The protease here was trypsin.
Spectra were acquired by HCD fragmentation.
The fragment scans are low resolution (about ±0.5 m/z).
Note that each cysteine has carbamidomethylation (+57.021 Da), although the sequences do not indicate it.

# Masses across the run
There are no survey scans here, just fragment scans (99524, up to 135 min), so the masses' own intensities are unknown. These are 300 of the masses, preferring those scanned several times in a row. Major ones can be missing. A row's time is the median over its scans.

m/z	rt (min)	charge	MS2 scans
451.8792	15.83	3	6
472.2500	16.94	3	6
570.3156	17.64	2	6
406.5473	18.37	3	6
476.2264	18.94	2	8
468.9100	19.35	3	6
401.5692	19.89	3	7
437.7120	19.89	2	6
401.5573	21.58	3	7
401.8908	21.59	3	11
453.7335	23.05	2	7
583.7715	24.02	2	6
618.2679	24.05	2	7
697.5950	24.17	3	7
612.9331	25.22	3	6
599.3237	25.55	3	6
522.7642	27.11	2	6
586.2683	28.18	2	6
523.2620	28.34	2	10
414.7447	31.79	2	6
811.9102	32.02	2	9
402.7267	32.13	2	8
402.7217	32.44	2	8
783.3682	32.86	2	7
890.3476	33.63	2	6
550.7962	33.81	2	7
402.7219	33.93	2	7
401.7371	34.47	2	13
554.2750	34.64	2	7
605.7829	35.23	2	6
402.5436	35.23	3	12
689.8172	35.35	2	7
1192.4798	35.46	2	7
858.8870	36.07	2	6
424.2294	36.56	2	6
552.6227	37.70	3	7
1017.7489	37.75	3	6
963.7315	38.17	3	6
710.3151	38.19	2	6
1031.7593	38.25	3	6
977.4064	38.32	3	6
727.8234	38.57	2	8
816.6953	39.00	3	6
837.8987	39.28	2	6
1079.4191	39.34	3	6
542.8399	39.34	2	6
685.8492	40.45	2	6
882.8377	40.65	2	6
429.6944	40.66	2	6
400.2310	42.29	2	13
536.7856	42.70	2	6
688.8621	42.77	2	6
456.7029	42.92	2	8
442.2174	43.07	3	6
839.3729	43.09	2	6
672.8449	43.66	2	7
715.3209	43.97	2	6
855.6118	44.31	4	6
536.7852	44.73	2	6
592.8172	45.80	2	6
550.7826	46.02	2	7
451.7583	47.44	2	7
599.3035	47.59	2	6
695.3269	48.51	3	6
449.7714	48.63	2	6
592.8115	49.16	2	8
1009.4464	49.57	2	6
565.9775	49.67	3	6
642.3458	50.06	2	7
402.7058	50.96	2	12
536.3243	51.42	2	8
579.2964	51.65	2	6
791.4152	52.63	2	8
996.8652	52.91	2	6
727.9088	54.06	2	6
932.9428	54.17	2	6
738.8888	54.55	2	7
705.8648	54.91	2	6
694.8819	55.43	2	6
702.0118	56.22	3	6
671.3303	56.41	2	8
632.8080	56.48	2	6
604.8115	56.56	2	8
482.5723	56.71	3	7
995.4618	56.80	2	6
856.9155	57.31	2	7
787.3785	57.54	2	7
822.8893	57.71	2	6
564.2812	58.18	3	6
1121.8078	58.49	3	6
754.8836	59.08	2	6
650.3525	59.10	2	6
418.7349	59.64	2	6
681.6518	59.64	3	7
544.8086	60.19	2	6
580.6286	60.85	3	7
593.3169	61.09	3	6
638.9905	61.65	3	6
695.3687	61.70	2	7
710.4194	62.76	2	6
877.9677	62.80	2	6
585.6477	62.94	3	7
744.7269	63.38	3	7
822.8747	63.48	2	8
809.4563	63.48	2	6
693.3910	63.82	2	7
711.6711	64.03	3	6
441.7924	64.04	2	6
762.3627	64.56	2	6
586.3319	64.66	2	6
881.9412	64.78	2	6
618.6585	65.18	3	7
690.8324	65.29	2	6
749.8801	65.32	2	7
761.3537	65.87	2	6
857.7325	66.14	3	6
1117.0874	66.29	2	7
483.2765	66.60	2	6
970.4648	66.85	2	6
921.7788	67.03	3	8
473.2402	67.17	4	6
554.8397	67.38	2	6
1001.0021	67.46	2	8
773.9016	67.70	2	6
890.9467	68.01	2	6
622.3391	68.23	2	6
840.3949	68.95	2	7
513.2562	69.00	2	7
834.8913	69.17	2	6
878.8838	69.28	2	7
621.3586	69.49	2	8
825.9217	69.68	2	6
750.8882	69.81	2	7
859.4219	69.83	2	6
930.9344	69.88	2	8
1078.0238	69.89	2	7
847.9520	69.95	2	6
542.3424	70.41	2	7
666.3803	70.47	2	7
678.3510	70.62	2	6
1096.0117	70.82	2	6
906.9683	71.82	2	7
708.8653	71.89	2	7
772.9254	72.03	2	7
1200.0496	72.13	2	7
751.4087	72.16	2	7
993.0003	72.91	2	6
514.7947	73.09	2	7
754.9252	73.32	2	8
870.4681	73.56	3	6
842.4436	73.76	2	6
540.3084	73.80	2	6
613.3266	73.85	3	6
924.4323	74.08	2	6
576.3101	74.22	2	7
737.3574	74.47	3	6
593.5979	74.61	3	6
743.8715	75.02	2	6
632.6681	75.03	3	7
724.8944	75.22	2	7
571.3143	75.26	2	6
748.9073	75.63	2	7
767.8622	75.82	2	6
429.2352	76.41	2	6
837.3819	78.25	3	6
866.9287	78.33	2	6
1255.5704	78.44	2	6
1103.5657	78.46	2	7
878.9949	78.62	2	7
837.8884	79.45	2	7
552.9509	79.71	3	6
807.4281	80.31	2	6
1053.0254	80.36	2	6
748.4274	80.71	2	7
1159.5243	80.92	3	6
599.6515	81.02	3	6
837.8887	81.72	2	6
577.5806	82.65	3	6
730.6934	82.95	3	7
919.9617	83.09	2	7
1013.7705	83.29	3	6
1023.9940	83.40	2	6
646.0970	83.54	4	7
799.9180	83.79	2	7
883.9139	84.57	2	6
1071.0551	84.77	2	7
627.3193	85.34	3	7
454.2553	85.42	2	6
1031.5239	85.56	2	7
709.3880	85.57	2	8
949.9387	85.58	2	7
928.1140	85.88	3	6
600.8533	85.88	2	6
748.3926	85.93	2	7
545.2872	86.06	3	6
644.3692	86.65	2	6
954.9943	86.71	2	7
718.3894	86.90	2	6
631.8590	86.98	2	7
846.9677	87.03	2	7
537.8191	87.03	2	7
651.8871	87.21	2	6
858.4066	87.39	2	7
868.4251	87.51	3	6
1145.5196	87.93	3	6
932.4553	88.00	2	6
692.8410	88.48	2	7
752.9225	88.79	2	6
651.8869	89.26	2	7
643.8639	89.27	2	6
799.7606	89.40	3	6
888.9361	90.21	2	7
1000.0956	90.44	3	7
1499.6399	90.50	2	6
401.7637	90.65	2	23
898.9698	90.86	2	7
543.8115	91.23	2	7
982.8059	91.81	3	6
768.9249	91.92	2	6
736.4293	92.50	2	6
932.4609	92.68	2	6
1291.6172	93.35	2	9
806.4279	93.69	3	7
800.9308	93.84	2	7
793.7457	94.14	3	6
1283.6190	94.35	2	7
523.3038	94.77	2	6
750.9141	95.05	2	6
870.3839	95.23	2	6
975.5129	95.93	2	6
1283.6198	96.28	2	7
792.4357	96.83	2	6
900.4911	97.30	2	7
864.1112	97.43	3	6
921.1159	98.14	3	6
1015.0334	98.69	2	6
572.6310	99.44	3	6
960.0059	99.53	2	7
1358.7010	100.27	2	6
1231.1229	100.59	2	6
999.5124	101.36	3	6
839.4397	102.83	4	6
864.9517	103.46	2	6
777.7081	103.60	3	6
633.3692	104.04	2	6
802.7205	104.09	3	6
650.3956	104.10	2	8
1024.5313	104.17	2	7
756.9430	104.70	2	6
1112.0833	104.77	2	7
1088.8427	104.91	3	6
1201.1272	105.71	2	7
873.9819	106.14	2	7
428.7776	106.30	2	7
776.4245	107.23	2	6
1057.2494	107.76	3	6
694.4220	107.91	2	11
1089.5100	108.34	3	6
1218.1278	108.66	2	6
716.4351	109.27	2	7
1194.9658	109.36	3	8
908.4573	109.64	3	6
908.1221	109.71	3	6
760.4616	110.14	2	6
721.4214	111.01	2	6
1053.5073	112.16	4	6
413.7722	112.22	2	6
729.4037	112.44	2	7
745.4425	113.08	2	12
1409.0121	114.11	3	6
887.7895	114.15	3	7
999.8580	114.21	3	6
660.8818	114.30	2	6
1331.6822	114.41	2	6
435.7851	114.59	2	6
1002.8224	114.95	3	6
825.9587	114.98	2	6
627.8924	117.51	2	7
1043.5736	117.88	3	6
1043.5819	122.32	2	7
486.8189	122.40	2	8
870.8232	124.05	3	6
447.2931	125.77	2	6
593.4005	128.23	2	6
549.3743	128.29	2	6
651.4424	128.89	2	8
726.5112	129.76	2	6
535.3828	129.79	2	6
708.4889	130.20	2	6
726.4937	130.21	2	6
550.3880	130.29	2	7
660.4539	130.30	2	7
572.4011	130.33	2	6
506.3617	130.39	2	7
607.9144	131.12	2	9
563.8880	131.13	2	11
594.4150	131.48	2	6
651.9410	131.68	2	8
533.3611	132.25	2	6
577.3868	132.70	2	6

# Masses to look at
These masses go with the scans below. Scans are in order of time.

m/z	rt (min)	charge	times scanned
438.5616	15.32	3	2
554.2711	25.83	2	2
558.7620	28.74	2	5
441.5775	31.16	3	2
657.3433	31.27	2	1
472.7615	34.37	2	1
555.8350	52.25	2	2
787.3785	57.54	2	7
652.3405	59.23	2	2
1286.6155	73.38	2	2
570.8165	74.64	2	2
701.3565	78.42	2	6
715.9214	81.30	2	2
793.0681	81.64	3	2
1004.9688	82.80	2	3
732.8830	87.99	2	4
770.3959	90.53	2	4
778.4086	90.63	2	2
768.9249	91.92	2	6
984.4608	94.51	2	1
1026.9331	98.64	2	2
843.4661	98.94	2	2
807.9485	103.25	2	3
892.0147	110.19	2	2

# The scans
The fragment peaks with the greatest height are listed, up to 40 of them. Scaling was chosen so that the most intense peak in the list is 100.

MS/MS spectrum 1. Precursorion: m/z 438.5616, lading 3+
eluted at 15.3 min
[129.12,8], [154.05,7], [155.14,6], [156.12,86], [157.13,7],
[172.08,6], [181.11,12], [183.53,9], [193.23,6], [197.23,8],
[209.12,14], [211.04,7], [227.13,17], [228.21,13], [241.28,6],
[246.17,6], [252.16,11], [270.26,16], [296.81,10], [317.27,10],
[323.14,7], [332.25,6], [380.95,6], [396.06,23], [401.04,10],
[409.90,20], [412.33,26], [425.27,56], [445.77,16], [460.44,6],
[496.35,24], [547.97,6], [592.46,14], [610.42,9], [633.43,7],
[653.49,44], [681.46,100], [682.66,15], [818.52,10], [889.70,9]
Candidates, best first:
1) RAPSPTAHAPTAH: 99%
Ions assigned: [(129.12, "a1"), (156.12, "y1"), (209.12, "y2-H2O"), (227.13, "y2"), (296.81, "b6-H2O²⁺"), (317.27, "y6²⁺"), (332.25, "b7-H2O²⁺"), (401.04, "b8-H2O²⁺"), (409.90, "b8²⁺"), (412.33, "b4"), (425.27, "y4"), (496.35, "y5"), (610.42, "b6"), (633.43, "y6"), (681.46, "b7"), (818.52, "b8")]

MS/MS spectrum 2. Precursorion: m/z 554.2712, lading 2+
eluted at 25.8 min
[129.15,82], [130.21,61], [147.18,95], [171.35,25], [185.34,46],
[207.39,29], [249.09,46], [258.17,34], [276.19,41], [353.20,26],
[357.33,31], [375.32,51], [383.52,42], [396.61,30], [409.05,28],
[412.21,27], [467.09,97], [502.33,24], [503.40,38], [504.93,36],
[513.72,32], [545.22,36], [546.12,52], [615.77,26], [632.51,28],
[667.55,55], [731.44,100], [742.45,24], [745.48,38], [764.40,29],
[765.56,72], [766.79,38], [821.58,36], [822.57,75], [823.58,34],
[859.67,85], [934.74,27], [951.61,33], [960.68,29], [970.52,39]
Candidates, best first:
1) M[Oxidation]TQDLQVEK: 99%
Ions assigned: [(129.15, "y1-H2O"), (147.18, "y1"), (249.09, "b2"), (276.19, "y2"), (375.32, "y3"), (503.40, "y4"), (545.22, "prec-H2O²⁺"), (731.44, "y6"), (859.67, "y7"), (960.68, "y8")]

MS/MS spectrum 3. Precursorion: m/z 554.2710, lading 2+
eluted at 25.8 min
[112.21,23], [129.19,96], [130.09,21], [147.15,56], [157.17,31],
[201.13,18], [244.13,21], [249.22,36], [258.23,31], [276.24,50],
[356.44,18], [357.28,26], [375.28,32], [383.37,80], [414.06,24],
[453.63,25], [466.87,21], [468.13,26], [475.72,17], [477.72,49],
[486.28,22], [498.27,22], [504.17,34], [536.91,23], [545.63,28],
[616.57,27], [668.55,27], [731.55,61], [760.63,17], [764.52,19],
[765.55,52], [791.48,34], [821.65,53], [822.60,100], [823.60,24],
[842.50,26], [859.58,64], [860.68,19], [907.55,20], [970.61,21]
The same precursor as scan 2 and at about the same time. Recurring here: that scan's b2, y1, y2, y3, y6 and y7.
Candidates, best first:
1) M[Oxidation]TQDLQVEK: 99%
Ions assigned: [(129.19, "y1-H2O"), (147.15, "y1"), (249.22, "b2"), (258.23, "y2-H2O"), (276.24, "y2"), (357.28, "y3-H2O or y6-H2O²⁺"), (375.28, "y3"), (486.28, "y4-NH3"), (545.63, "prec-H2O²⁺"), (616.57, "y5"), (731.55, "y6"), (842.50, "y7-NH3"), (859.58, "y7"), (860.68, "y7 iso1")]

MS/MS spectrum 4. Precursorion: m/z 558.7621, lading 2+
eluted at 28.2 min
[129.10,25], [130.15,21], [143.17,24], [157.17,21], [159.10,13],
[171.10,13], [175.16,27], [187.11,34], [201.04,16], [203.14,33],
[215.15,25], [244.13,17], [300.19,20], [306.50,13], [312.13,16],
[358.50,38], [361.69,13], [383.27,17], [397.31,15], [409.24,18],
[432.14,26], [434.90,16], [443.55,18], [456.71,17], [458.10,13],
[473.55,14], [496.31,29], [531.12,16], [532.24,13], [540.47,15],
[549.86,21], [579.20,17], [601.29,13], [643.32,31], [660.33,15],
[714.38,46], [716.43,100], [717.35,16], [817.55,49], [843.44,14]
Candidates, best first:
1) GELTPEGEER: 90%
Ions assigned: [(157.17, "y1-H2O"), (159.10, "a2"), (175.16, "y1"), (187.11, "b2"), (300.19, "b3"), (358.50, "y6²⁺"), (383.27, "b4-H2O"), (409.24, "y7²⁺"), (549.86, "prec-H2O²⁺"), (601.29, "y5-H2O"), (716.43, "y6"), (717.35, "y6 iso1"), (817.55, "y7")]

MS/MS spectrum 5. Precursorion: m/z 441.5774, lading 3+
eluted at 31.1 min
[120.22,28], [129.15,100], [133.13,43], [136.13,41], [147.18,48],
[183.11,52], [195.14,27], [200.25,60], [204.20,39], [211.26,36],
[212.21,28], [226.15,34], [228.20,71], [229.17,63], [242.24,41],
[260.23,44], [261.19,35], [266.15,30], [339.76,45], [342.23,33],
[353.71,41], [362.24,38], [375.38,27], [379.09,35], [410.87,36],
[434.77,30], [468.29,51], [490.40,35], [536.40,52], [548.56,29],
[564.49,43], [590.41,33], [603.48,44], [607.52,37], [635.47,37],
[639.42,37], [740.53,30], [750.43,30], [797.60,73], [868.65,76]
Candidates, best first:
1) INNLAGHLQTNK: 99%
Ions assigned: [(129.15, "y1-H2O"), (147.18, "y1"), (200.25, "a2"), (228.20, "b2"), (342.23, "b3"), (362.24, "y3"), (434.77, "y8²⁺"), (490.40, "y4"), (548.56, "y10²⁺"), (603.48, "y5"), (740.53, "y6"), (797.60, "y7"), (868.65, "y8")]

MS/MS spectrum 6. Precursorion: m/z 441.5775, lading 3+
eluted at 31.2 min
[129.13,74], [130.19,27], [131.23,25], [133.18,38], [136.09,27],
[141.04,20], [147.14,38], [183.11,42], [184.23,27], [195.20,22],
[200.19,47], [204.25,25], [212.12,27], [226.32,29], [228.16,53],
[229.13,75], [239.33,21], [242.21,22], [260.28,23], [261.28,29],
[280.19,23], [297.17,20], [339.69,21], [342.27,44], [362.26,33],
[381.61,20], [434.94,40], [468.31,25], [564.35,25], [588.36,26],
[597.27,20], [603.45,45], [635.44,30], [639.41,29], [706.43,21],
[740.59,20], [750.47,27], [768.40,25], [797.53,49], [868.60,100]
Same precursor as scan 5 and at about the same time. Recurring here: that scan's b3, y1, y3, y5, y6, y7, y8 and y8²⁺.
Candidates, best first:
1) INNLAGHLQTNK: 99%
Ions assigned: [(129.13, "y1-H2O"), (147.14, "y1"), (200.19, "a2"), (228.16, "b2"), (261.28, "y2"), (342.27, "b3"), (362.26, "y3"), (434.94, "y8²⁺"), (603.45, "y5"), (740.59, "y6"), (797.53, "y7"), (868.60, "y8")]

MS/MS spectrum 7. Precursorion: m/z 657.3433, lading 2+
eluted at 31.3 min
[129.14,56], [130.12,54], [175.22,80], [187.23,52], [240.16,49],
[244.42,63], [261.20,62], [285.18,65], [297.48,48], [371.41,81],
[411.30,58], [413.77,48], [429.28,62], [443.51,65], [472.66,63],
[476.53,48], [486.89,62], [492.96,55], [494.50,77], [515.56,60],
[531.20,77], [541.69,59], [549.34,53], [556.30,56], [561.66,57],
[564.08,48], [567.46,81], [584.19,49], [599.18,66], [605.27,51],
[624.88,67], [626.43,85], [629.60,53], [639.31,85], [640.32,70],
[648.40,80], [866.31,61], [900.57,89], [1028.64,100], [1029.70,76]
Candidates, best first:
1) SVQVTDQGQPVR: 60%
2) something else: 40%
Ions assigned: [(175.22, "y1"), (187.23, "b2"), (371.41, "y3"), (515.56, "b5"), (556.30, "y5"), (648.40, "prec-H2O²⁺"), (900.57, "y8")]

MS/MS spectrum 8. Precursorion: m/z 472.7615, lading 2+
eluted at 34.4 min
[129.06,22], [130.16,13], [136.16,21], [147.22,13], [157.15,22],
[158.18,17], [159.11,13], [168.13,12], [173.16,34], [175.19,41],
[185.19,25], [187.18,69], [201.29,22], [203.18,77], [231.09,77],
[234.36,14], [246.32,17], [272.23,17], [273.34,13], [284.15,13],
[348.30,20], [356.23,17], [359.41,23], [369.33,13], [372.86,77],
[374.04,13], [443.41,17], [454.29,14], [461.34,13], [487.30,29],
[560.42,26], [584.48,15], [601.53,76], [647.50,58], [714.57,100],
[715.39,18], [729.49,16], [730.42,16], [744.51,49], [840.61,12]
Candidates, best first:
1) TEINQLAR: 99%
Ions assigned: [(157.15, "y1-H2O"), (175.19, "y1"), (203.18, "a2"), (231.09, "b2"), (246.32, "y2"), (359.41, "y3"), (487.30, "y4"), (584.48, "y5-NH3"), (601.53, "y5"), (714.57, "y6"), (715.39, "y6 iso1")]

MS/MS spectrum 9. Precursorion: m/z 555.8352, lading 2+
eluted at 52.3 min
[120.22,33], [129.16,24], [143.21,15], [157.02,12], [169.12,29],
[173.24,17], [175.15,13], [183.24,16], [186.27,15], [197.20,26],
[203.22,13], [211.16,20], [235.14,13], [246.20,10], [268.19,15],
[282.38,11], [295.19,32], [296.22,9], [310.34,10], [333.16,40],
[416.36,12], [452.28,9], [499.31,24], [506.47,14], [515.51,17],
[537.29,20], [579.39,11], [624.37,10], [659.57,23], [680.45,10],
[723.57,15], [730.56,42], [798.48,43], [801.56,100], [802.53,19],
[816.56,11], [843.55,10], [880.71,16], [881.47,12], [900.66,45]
Candidates, best first:
1) IPVAAGSVGLAR: 99%
Ions assigned: [(175.15, "y1"), (183.24, "a2"), (211.16, "b2"), (246.20, "y2"), (282.38, "a3"), (310.34, "b3"), (416.36, "y4"), (452.28, "b5"), (499.31, "y11²⁺"), (515.51, "y5"), (659.57, "y7"), (730.56, "y8"), (801.56, "y9"), (802.53, "y9 iso1"), (900.66, "y10")]

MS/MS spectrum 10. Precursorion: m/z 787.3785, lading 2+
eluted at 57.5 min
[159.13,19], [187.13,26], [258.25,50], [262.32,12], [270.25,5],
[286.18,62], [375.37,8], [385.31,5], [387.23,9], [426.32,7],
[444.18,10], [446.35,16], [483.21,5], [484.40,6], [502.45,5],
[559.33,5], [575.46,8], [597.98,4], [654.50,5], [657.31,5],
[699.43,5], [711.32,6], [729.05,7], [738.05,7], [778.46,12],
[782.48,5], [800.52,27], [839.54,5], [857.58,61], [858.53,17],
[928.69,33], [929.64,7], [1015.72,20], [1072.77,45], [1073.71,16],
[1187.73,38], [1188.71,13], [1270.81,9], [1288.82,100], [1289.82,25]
Candidates, best first:
1) VWTDGSAGPQEALDK: 99%
Ions assigned: [(159.13, "immonium W"), (258.25, "a2"), (262.32, "y2"), (286.18, "b2"), (375.37, "y3"), (387.23, "b3"), (446.35, "y4"), (484.40, "b4-H2O"), (502.45, "b4"), (559.33, "b5"), (575.46, "y5"), (699.43, "b7-H2O"), (729.05, "y14-H2O²⁺"), (738.05, "y14²⁺"), (778.46, "prec-H2O²⁺"), (782.48, "y7-H2O"), (800.52, "y7"), (839.54, "y8-H2O"), (857.58, "y8"), (858.53, "y8 iso1"), (928.69, "y9"), (929.64, "y9 iso1"), (1015.72, "y10"), (1072.77, "y11"), (1073.71, "y11 iso1"), (1187.73, "y12"), (1188.71, "y12 iso1"), (1270.81, "y13-H2O"), (1288.82, "y13"), (1289.82, "y13 iso1")]

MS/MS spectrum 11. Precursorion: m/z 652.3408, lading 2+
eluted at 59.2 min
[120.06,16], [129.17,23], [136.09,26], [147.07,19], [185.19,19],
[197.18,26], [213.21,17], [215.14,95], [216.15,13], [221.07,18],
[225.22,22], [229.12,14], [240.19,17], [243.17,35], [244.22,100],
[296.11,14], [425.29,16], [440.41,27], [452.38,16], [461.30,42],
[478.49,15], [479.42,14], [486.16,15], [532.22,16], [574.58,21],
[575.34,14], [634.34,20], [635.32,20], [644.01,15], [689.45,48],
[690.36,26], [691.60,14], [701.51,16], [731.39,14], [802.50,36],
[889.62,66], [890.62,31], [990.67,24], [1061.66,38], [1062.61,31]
Candidates, best first:
1) ELATSLDIDQAK: 99%
Ions assigned: [(129.17, "y1-H2O"), (147.07, "y1"), (215.14, "a2"), (225.22, "b2-H2O"), (243.17, "b2"), (296.11, "b3-H2O"), (461.30, "y4"), (574.58, "y5"), (689.45, "y6"), (690.36, "y6 iso1"), (802.50, "y7"), (889.62, "y8"), (890.62, "y8 iso1"), (990.67, "y9"), (1061.66, "y10"), (1062.61, "y10 iso1")]

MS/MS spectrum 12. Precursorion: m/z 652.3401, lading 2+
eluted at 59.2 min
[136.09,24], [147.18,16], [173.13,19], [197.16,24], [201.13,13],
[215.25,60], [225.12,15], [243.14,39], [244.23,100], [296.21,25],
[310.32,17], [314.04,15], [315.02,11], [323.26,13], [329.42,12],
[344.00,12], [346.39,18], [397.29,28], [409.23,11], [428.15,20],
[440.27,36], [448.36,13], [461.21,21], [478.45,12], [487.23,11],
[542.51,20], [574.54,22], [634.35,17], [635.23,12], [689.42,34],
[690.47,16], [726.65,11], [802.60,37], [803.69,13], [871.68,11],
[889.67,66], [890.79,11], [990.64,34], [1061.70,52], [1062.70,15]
Same precursor as scan 11 and at about the same time. Recurring here: that scan's y1, y4, y5, y6, y7, y8, y9 and y10.
Candidates, best first:
1) ELATSLDIDQAK: 99%
Ions assigned: [(147.18, "y1"), (215.25, "a2"), (225.12, "b2-H2O"), (243.14, "b2"), (296.21, "b3-H2O"), (314.04, "b3"), (346.39, "y3"), (397.29, "b4-H2O"), (461.21, "y4"), (574.54, "y5"), (689.42, "y6"), (690.47, "y6 iso1"), (802.60, "y7"), (803.69, "y7 iso1"), (889.67, "y8"), (890.79, "y8 iso1"), (990.64, "y9"), (1061.70, "y10"), (1062.70, "y10 iso1")]

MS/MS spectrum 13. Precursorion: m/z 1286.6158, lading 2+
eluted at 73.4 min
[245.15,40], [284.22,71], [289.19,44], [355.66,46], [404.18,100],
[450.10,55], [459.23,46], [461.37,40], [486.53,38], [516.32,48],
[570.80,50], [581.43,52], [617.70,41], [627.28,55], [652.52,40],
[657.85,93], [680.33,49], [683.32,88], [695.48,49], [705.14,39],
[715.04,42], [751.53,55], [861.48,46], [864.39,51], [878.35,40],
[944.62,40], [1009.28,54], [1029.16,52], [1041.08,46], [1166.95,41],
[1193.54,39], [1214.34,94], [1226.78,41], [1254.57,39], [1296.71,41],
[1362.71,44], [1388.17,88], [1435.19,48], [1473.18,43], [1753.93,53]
Candidates, best first:
1) TALAEAPVYGSGSAASSGDYVADAAAAK via the M+1 peak: 40%
2) something else: 60%
Ions assigned: [(289.19, "y3"), (1296.71, "y14")]

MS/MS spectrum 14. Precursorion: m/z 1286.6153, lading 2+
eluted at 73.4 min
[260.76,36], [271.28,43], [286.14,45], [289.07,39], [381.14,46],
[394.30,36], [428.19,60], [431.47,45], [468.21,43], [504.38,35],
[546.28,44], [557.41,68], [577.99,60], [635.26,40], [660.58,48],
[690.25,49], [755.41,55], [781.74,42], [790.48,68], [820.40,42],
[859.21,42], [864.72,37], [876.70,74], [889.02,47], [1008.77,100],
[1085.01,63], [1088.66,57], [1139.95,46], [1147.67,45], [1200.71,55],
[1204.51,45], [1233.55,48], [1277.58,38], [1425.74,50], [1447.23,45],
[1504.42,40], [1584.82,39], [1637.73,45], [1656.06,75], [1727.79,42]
Candidates, best first:
1) TALAEAPVYGSGSAASSGDYVADAAAAK via the M+1 peak: 85%
2) something else: 15%
Ions assigned: [(271.28, "y3-H2O"), (286.14, "b3"), (289.07, "y3"), (431.47, "y5"), (468.21, "b5-H2O"), (546.28, "y6"), (557.41, "b6"), (1204.51, "b13"), (1277.58, "prec-H2O²⁺"), (1656.06, "y19")]

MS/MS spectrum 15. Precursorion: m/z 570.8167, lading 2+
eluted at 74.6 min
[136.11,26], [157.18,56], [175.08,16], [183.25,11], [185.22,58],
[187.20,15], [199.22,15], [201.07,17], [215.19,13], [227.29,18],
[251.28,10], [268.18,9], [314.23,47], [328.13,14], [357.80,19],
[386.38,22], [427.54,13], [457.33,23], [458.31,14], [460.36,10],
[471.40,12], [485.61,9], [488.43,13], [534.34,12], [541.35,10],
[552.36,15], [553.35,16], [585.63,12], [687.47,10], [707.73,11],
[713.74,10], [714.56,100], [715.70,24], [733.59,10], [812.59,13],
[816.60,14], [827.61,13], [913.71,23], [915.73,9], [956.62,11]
Candidates, best first:
1) ALELPELAER: 99%
Ions assigned: [(157.18, "a2"), (175.08, "y1"), (185.22, "b2"), (314.23, "b3"), (357.80, "y6²⁺"), (427.54, "b4"), (471.40, "y4-NH3"), (488.43, "y4"), (714.56, "y6"), (715.70, "y6 iso1"), (827.61, "y7"), (956.62, "y8")]

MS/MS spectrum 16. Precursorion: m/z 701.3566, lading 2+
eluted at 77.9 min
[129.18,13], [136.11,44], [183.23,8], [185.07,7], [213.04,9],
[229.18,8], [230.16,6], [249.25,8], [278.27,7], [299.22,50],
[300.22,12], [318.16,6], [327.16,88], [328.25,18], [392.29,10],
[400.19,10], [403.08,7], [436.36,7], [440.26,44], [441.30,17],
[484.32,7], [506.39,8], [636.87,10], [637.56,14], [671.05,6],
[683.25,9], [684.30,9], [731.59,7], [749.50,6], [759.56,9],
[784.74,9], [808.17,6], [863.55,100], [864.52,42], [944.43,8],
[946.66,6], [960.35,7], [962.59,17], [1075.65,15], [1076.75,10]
Candidates, best first:
1) YYLVPETAFGNK: 90%
Ions assigned: [(129.18, "y1-H2O"), (299.22, "a2"), (318.16, "y3"), (327.16, "b2"), (440.26, "b3"), (441.30, "b3 iso1"), (637.56, "y6"), (749.50, "y7-NH3"), (863.55, "y8"), (864.52, "y8 iso1"), (944.43, "y9-H2O"), (962.59, "y9"), (1075.65, "y10"), (1076.75, "y10 iso1")]

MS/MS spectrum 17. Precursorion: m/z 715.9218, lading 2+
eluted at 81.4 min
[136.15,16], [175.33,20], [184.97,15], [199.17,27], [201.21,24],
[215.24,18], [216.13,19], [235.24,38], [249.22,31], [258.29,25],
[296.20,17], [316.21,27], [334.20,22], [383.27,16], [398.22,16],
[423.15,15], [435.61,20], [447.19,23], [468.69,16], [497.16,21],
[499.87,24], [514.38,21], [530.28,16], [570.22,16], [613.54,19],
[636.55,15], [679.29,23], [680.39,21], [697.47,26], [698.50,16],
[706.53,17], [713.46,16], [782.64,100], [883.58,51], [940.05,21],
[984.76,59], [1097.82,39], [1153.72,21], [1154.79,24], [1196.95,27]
Candidates, best first:
1) YAVLTTPGALAVVR: 90%
Ions assigned: [(175.33, "y1"), (235.24, "b2"), (316.21, "b3-H2O"), (334.20, "b3"), (447.19, "b4"), (530.28, "b5-H2O"), (782.64, "y8"), (883.58, "y9"), (984.76, "y10"), (1097.82, "y11"), (1196.95, "y12")]

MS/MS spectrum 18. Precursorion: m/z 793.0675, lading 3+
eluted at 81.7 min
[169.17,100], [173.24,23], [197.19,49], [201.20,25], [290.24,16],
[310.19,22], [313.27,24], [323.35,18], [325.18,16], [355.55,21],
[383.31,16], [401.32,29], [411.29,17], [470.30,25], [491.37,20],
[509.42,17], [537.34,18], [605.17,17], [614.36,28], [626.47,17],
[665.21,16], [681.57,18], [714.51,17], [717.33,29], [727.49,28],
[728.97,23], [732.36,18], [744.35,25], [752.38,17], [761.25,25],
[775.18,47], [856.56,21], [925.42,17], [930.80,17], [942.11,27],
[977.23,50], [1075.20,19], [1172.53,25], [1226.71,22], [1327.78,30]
Candidates, best first:
1) LDPVAGIAVDVTHETDQPGVSEK: 90%
Ions assigned: [(201.20, "a2"), (717.33, "y21³⁺"), (727.49, "y7-NH3"), (744.35, "y7"), (856.56, "y16²⁺"), (977.23, "y19²⁺"), (1075.20, "y21²⁺"), (1226.71, "y11"), (1327.78, "y12")]

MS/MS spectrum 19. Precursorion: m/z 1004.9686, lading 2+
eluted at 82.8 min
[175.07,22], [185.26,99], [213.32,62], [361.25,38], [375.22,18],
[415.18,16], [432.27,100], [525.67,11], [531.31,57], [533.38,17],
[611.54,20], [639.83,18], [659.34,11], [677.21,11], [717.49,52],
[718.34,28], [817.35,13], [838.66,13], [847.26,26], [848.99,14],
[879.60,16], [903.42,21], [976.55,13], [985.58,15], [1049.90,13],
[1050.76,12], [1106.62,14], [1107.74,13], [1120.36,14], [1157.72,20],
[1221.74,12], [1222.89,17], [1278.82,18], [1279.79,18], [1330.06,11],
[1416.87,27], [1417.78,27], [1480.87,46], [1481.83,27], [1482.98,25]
Candidates, best first: unidentified

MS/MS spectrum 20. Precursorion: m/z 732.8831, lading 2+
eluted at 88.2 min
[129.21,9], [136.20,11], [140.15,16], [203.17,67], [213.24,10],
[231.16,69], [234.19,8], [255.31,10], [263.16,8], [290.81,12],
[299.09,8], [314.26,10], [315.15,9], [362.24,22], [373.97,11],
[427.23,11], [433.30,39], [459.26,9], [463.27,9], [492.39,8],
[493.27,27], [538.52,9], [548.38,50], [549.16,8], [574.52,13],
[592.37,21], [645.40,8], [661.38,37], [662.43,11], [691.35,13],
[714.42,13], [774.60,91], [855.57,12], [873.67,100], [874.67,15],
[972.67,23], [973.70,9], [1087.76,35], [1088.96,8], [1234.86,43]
Candidates, best first:
1) TEFDVVLIDAGASK: 99%
Ions assigned: [(129.21, "y1-H2O"), (203.17, "a2"), (213.24, "b2-H2O"), (231.16, "b2"), (234.19, "y2"), (362.24, "y4"), (433.30, "y5"), (493.27, "b4"), (548.38, "y6"), (574.52, "b5-H2O"), (592.37, "b5"), (661.38, "y7"), (662.43, "y7 iso1"), (691.35, "b6"), (774.60, "y8"), (855.57, "y9-H2O"), (873.67, "y9"), (874.67, "y9 iso1"), (972.67, "y10"), (973.70, "y10 iso1"), (1087.76, "y11"), (1088.96, "y11 iso1"), (1234.86, "y12")]

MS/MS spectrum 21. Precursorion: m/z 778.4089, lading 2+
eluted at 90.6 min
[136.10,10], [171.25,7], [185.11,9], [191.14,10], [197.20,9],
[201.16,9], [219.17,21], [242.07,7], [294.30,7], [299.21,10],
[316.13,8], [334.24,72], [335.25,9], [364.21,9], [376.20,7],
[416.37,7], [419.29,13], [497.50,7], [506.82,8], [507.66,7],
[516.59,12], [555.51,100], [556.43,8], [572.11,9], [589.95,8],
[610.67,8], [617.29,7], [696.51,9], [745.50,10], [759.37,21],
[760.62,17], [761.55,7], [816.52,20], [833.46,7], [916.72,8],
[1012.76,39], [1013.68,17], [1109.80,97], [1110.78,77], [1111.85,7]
Candidates, best first:
1) FADLPPVAEAEALGR: 99%
Ions assigned: [(191.14, "a2"), (201.16, "b2-H2O"), (219.17, "b2"), (316.13, "b3-H2O"), (334.24, "b3"), (416.37, "y4"), (419.29, "a4"), (506.82, "y10²⁺"), (555.51, "y11²⁺"), (745.50, "y7"), (816.52, "y8"), (1012.76, "y10"), (1013.68, "y10 iso1"), (1109.80, "y11"), (1110.78, "y11 iso1")]

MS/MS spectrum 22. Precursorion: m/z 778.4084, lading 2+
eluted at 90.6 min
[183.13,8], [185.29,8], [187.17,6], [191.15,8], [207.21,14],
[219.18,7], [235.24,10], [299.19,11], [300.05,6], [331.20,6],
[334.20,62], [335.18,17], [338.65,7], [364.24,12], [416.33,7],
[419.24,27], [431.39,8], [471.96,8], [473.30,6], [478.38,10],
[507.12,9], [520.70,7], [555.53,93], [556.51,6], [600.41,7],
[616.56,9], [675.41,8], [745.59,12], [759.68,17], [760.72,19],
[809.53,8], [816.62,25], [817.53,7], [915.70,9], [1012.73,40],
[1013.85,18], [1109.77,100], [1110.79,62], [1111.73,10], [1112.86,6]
The same precursor as scan 21 and at about the same time. Recurring here: that scan's b3, y4, y7, y8, y10, y10²⁺, y11 and y11²⁺.
Candidates, best first:
1) FADLPPVAEAEALGR: 99%
Ions assigned: [(191.15, "a2"), (219.18, "b2"), (334.20, "b3"), (416.33, "y4"), (507.12, "y10²⁺"), (555.53, "y11²⁺"), (616.56, "y6"), (745.59, "y7"), (816.62, "y8"), (817.53, "y8 iso1"), (915.70, "y9"), (1012.73, "y10"), (1013.85, "y10 iso1"), (1109.77, "y11"), (1110.79, "y11 iso1")]

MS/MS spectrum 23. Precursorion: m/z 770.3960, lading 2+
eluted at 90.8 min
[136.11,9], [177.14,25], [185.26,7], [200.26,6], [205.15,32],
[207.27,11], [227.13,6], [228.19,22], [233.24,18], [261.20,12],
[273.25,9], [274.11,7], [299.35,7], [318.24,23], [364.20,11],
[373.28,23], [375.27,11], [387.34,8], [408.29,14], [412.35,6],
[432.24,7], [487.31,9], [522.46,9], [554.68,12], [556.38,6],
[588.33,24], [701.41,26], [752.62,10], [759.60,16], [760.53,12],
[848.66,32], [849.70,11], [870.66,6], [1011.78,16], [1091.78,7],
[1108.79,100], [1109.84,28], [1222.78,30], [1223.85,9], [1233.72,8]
Candidates, best first:
1) GFINPYFITNPEK: 99%
Ions assigned: [(136.11, "immonium Y"), (177.14, "a2"), (205.15, "b2"), (318.24, "b3"), (373.28, "y3"), (432.24, "b4"), (487.31, "y4"), (588.33, "y5"), (701.41, "y6"), (848.66, "y7"), (849.70, "y7 iso1"), (1108.79, "y9"), (1109.84, "y9 iso1"), (1222.78, "y10"), (1223.85, "y10 iso1")]

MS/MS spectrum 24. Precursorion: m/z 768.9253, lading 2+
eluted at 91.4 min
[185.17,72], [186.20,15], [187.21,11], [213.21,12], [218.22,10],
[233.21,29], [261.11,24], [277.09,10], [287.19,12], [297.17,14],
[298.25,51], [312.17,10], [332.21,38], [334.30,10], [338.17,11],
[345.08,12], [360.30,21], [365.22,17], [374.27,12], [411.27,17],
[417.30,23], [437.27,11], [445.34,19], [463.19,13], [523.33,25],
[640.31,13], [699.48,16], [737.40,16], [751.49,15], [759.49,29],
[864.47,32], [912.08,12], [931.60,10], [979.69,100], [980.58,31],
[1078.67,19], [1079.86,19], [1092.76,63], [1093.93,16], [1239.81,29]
Candidates, best first:
1) IALFIDGANVYAAAK: 99%
Ions assigned: [(185.17, "b2"), (218.22, "y2"), (298.25, "b3"), (360.30, "y4"), (417.30, "a4"), (445.34, "b4"), (523.33, "y5"), (864.47, "y9"), (979.69, "y10"), (980.58, "y10 iso1"), (1092.76, "y11"), (1093.93, "y11 iso1"), (1239.81, "y12")]

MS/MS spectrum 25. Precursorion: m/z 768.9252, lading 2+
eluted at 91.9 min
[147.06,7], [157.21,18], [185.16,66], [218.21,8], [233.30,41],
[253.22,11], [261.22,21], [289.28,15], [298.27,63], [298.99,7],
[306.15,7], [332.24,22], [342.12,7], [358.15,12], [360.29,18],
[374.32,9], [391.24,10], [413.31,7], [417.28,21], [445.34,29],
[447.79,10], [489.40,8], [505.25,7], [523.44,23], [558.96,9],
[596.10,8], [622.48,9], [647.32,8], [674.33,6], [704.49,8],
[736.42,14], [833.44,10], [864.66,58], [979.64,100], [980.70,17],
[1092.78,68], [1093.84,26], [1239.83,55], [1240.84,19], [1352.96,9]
The same precursor as scan 24. Recurring here: scan 24's b4, y2, y4, y5, y9, y10, y11 and y12.
Candidates, best first:
1) IALFIDGANVYAAAK: 99%
Ions assigned: [(147.06, "y1"), (157.21, "a2"), (185.16, "b2"), (218.21, "y2"), (289.28, "y3"), (298.27, "b3"), (342.12, "y4-H2O"), (360.29, "y4"), (417.28, "a4"), (445.34, "b4"), (505.25, "y5-H2O"), (523.44, "y5"), (622.48, "y6"), (736.42, "y7"), (864.66, "y9"), (979.64, "y10"), (980.70, "y10 iso1"), (1092.78, "y11"), (1093.84, "y11 iso1"), (1239.83, "y12"), (1240.84, "y12 iso1"), (1352.96, "y13")]

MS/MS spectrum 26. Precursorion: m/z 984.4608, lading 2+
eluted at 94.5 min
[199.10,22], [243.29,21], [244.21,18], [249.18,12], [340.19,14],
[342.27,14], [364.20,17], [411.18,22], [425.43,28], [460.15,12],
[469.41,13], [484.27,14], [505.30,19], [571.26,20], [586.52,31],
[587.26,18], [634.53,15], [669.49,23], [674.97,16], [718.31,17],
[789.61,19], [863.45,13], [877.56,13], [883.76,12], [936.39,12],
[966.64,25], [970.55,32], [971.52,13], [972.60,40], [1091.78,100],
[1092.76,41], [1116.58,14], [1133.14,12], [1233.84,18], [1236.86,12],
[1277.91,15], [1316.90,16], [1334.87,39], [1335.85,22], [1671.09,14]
Candidates, best first:
1) GGQDFEGWPIYNSVAEAK: 90%
Ions assigned: [(243.29, "b3"), (340.19, "b4-H2O"), (505.30, "b5"), (586.52, "y6-H2O"), (634.53, "b6"), (718.31, "y7"), (863.45, "y15²⁺ or y8-H2O"), (877.56, "b8"), (1091.78, "y10"), (1092.76, "y10 iso1"), (1277.91, "y11"), (1316.90, "y12-H2O"), (1334.87, "y12"), (1335.85, "y12 iso1")]

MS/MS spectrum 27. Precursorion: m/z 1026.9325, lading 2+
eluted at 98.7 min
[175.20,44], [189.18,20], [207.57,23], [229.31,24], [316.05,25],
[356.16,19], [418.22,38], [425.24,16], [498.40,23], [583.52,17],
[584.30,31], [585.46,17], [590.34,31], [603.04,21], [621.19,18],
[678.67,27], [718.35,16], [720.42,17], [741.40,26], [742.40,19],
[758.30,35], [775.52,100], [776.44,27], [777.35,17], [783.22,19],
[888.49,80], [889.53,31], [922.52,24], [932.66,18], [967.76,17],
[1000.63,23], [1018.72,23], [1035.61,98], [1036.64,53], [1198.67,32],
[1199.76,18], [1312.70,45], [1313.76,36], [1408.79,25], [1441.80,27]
Candidates, best first:
1) FSDDFENYFIGQGDQDR: 99%
Ions assigned: [(175.20, "y1"), (418.22, "y3"), (584.30, "a5"), (590.34, "y5"), (718.35, "y6"), (741.40, "b6"), (775.52, "y7"), (776.44, "y7 iso1"), (888.49, "y8"), (889.53, "y8 iso1"), (1000.63, "b8-H2O"), (1035.61, "y9"), (1036.64, "y9 iso1"), (1198.67, "y10"), (1199.76, "y10 iso1"), (1312.70, "y11"), (1313.76, "y11 iso1"), (1441.80, "y12")]

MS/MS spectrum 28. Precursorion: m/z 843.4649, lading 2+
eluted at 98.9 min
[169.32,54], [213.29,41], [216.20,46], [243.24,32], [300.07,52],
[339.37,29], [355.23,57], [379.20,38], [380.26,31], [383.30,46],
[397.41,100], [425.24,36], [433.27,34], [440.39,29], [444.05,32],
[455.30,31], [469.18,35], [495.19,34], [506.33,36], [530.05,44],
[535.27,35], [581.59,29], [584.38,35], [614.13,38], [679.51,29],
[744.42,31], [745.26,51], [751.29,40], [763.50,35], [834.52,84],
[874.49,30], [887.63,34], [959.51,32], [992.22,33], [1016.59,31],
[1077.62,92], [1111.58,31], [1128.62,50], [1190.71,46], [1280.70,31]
Candidates, best first:
1) LVLAVIQDADAAALM[Oxidation]R: 90%
Ions assigned: [(213.29, "b2"), (397.41, "b4"), (506.33, "y4"), (581.59, "a6"), (763.50, "y7"), (834.52, "y8"), (1077.62, "y10"), (1190.71, "y11")]

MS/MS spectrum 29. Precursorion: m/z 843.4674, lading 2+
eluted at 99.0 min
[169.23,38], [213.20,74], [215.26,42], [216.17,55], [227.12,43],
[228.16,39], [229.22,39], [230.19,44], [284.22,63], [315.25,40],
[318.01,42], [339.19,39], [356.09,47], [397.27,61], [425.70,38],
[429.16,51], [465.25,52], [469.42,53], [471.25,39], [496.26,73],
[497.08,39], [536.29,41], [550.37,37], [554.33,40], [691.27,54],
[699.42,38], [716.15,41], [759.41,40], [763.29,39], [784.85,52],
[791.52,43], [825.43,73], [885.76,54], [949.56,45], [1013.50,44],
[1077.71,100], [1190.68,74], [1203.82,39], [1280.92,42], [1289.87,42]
The same precursor as scan 28 and at about the same time. The peaks in common include scan 28's b2, b4, y7, y10 and y11.
Candidates, best first:
1) LVLAVIQDADAAALM[Oxidation]R: 90%
Ions assigned: [(213.20, "b2"), (397.27, "b4"), (496.26, "b5"), (763.29, "y7"), (949.56, "y9"), (1077.71, "y10"), (1190.68, "y11"), (1289.87, "y12")]

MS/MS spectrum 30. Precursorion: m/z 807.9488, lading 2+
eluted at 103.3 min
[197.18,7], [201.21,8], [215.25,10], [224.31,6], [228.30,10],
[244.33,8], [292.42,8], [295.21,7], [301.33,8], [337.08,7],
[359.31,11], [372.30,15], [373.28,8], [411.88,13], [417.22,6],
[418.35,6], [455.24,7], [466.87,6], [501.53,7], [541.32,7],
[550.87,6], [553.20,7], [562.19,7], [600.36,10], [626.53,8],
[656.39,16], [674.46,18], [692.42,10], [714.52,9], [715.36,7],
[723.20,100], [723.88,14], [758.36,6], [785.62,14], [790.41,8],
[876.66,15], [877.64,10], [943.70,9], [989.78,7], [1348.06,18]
Candidates, best first:
1) GLPPFNIYLVEAGPK: 99%
Ions assigned: [(244.33, "y2"), (301.33, "y3"), (372.30, "y4"), (501.53, "y5"), (600.36, "y6"), (626.53, "b6"), (674.46, "y12²⁺"), (723.20, "y13²⁺"), (876.66, "y8"), (877.64, "y8 iso1"), (989.78, "y9"), (1348.06, "y12")]

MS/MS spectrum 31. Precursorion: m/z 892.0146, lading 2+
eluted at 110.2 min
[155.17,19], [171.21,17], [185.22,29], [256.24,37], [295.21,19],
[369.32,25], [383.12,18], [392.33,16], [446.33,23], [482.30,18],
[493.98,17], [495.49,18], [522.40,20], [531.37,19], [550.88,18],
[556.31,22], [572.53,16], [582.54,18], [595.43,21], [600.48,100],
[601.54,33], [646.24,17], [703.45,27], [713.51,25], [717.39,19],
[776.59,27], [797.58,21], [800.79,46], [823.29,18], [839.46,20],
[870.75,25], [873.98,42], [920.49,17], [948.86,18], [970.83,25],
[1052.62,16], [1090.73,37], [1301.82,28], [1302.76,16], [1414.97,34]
Candidates, best first:
1) ALALLSDEGLSLPGISVK: 99%
Ions assigned: [(185.22, "b2"), (256.24, "b3"), (369.32, "b4"), (446.33, "y4"), (482.30, "b5"), (582.54, "y6-H2O"), (600.48, "y6"), (601.54, "y6 iso1"), (713.51, "y7"), (970.83, "y10"), (1052.62, "b11-H2O"), (1301.82, "y13"), (1302.76, "y13 iso1"), (1414.97, "y14")]

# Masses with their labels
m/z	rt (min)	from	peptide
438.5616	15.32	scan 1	RAPSPTAHAPTAH
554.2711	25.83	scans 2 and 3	M[Oxidation]TQDLQVEK
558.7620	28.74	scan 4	GELTPEGEER
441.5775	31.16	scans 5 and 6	INNLAGHLQTNK
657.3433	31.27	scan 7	SVQVTDQGQPVR (uncertain)
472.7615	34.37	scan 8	TEINQLAR
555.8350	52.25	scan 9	IPVAAGSVGLAR
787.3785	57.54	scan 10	VWTDGSAGPQEALDK
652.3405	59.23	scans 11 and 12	ELATSLDIDQAK
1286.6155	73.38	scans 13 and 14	TALAEAPVYGSGSAASSGDYVADAAAAK via the M+1 peak
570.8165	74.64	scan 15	ALELPELAER
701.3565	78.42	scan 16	YYLVPETAFGNK
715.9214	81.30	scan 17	YAVLTTPGALAVVR
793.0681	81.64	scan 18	LDPVAGIAVDVTHETDQPGVSEK
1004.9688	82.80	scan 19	no label
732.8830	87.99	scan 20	TEFDVVLIDAGASK
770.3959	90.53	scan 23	GFINPYFITNPEK
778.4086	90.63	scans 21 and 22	FADLPPVAEAEALGR
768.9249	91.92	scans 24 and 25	IALFIDGANVYAAAK
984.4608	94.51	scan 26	GGQDFEGWPIYNSVAEAK
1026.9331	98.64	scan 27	FSDDFENYFIGQGDQDR
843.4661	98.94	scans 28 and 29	LVLAVIQDADAAALM[Oxidation]R
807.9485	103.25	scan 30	GLPPFNIYLVEAGPK
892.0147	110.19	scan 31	ALALLSDEGLSLPGISVK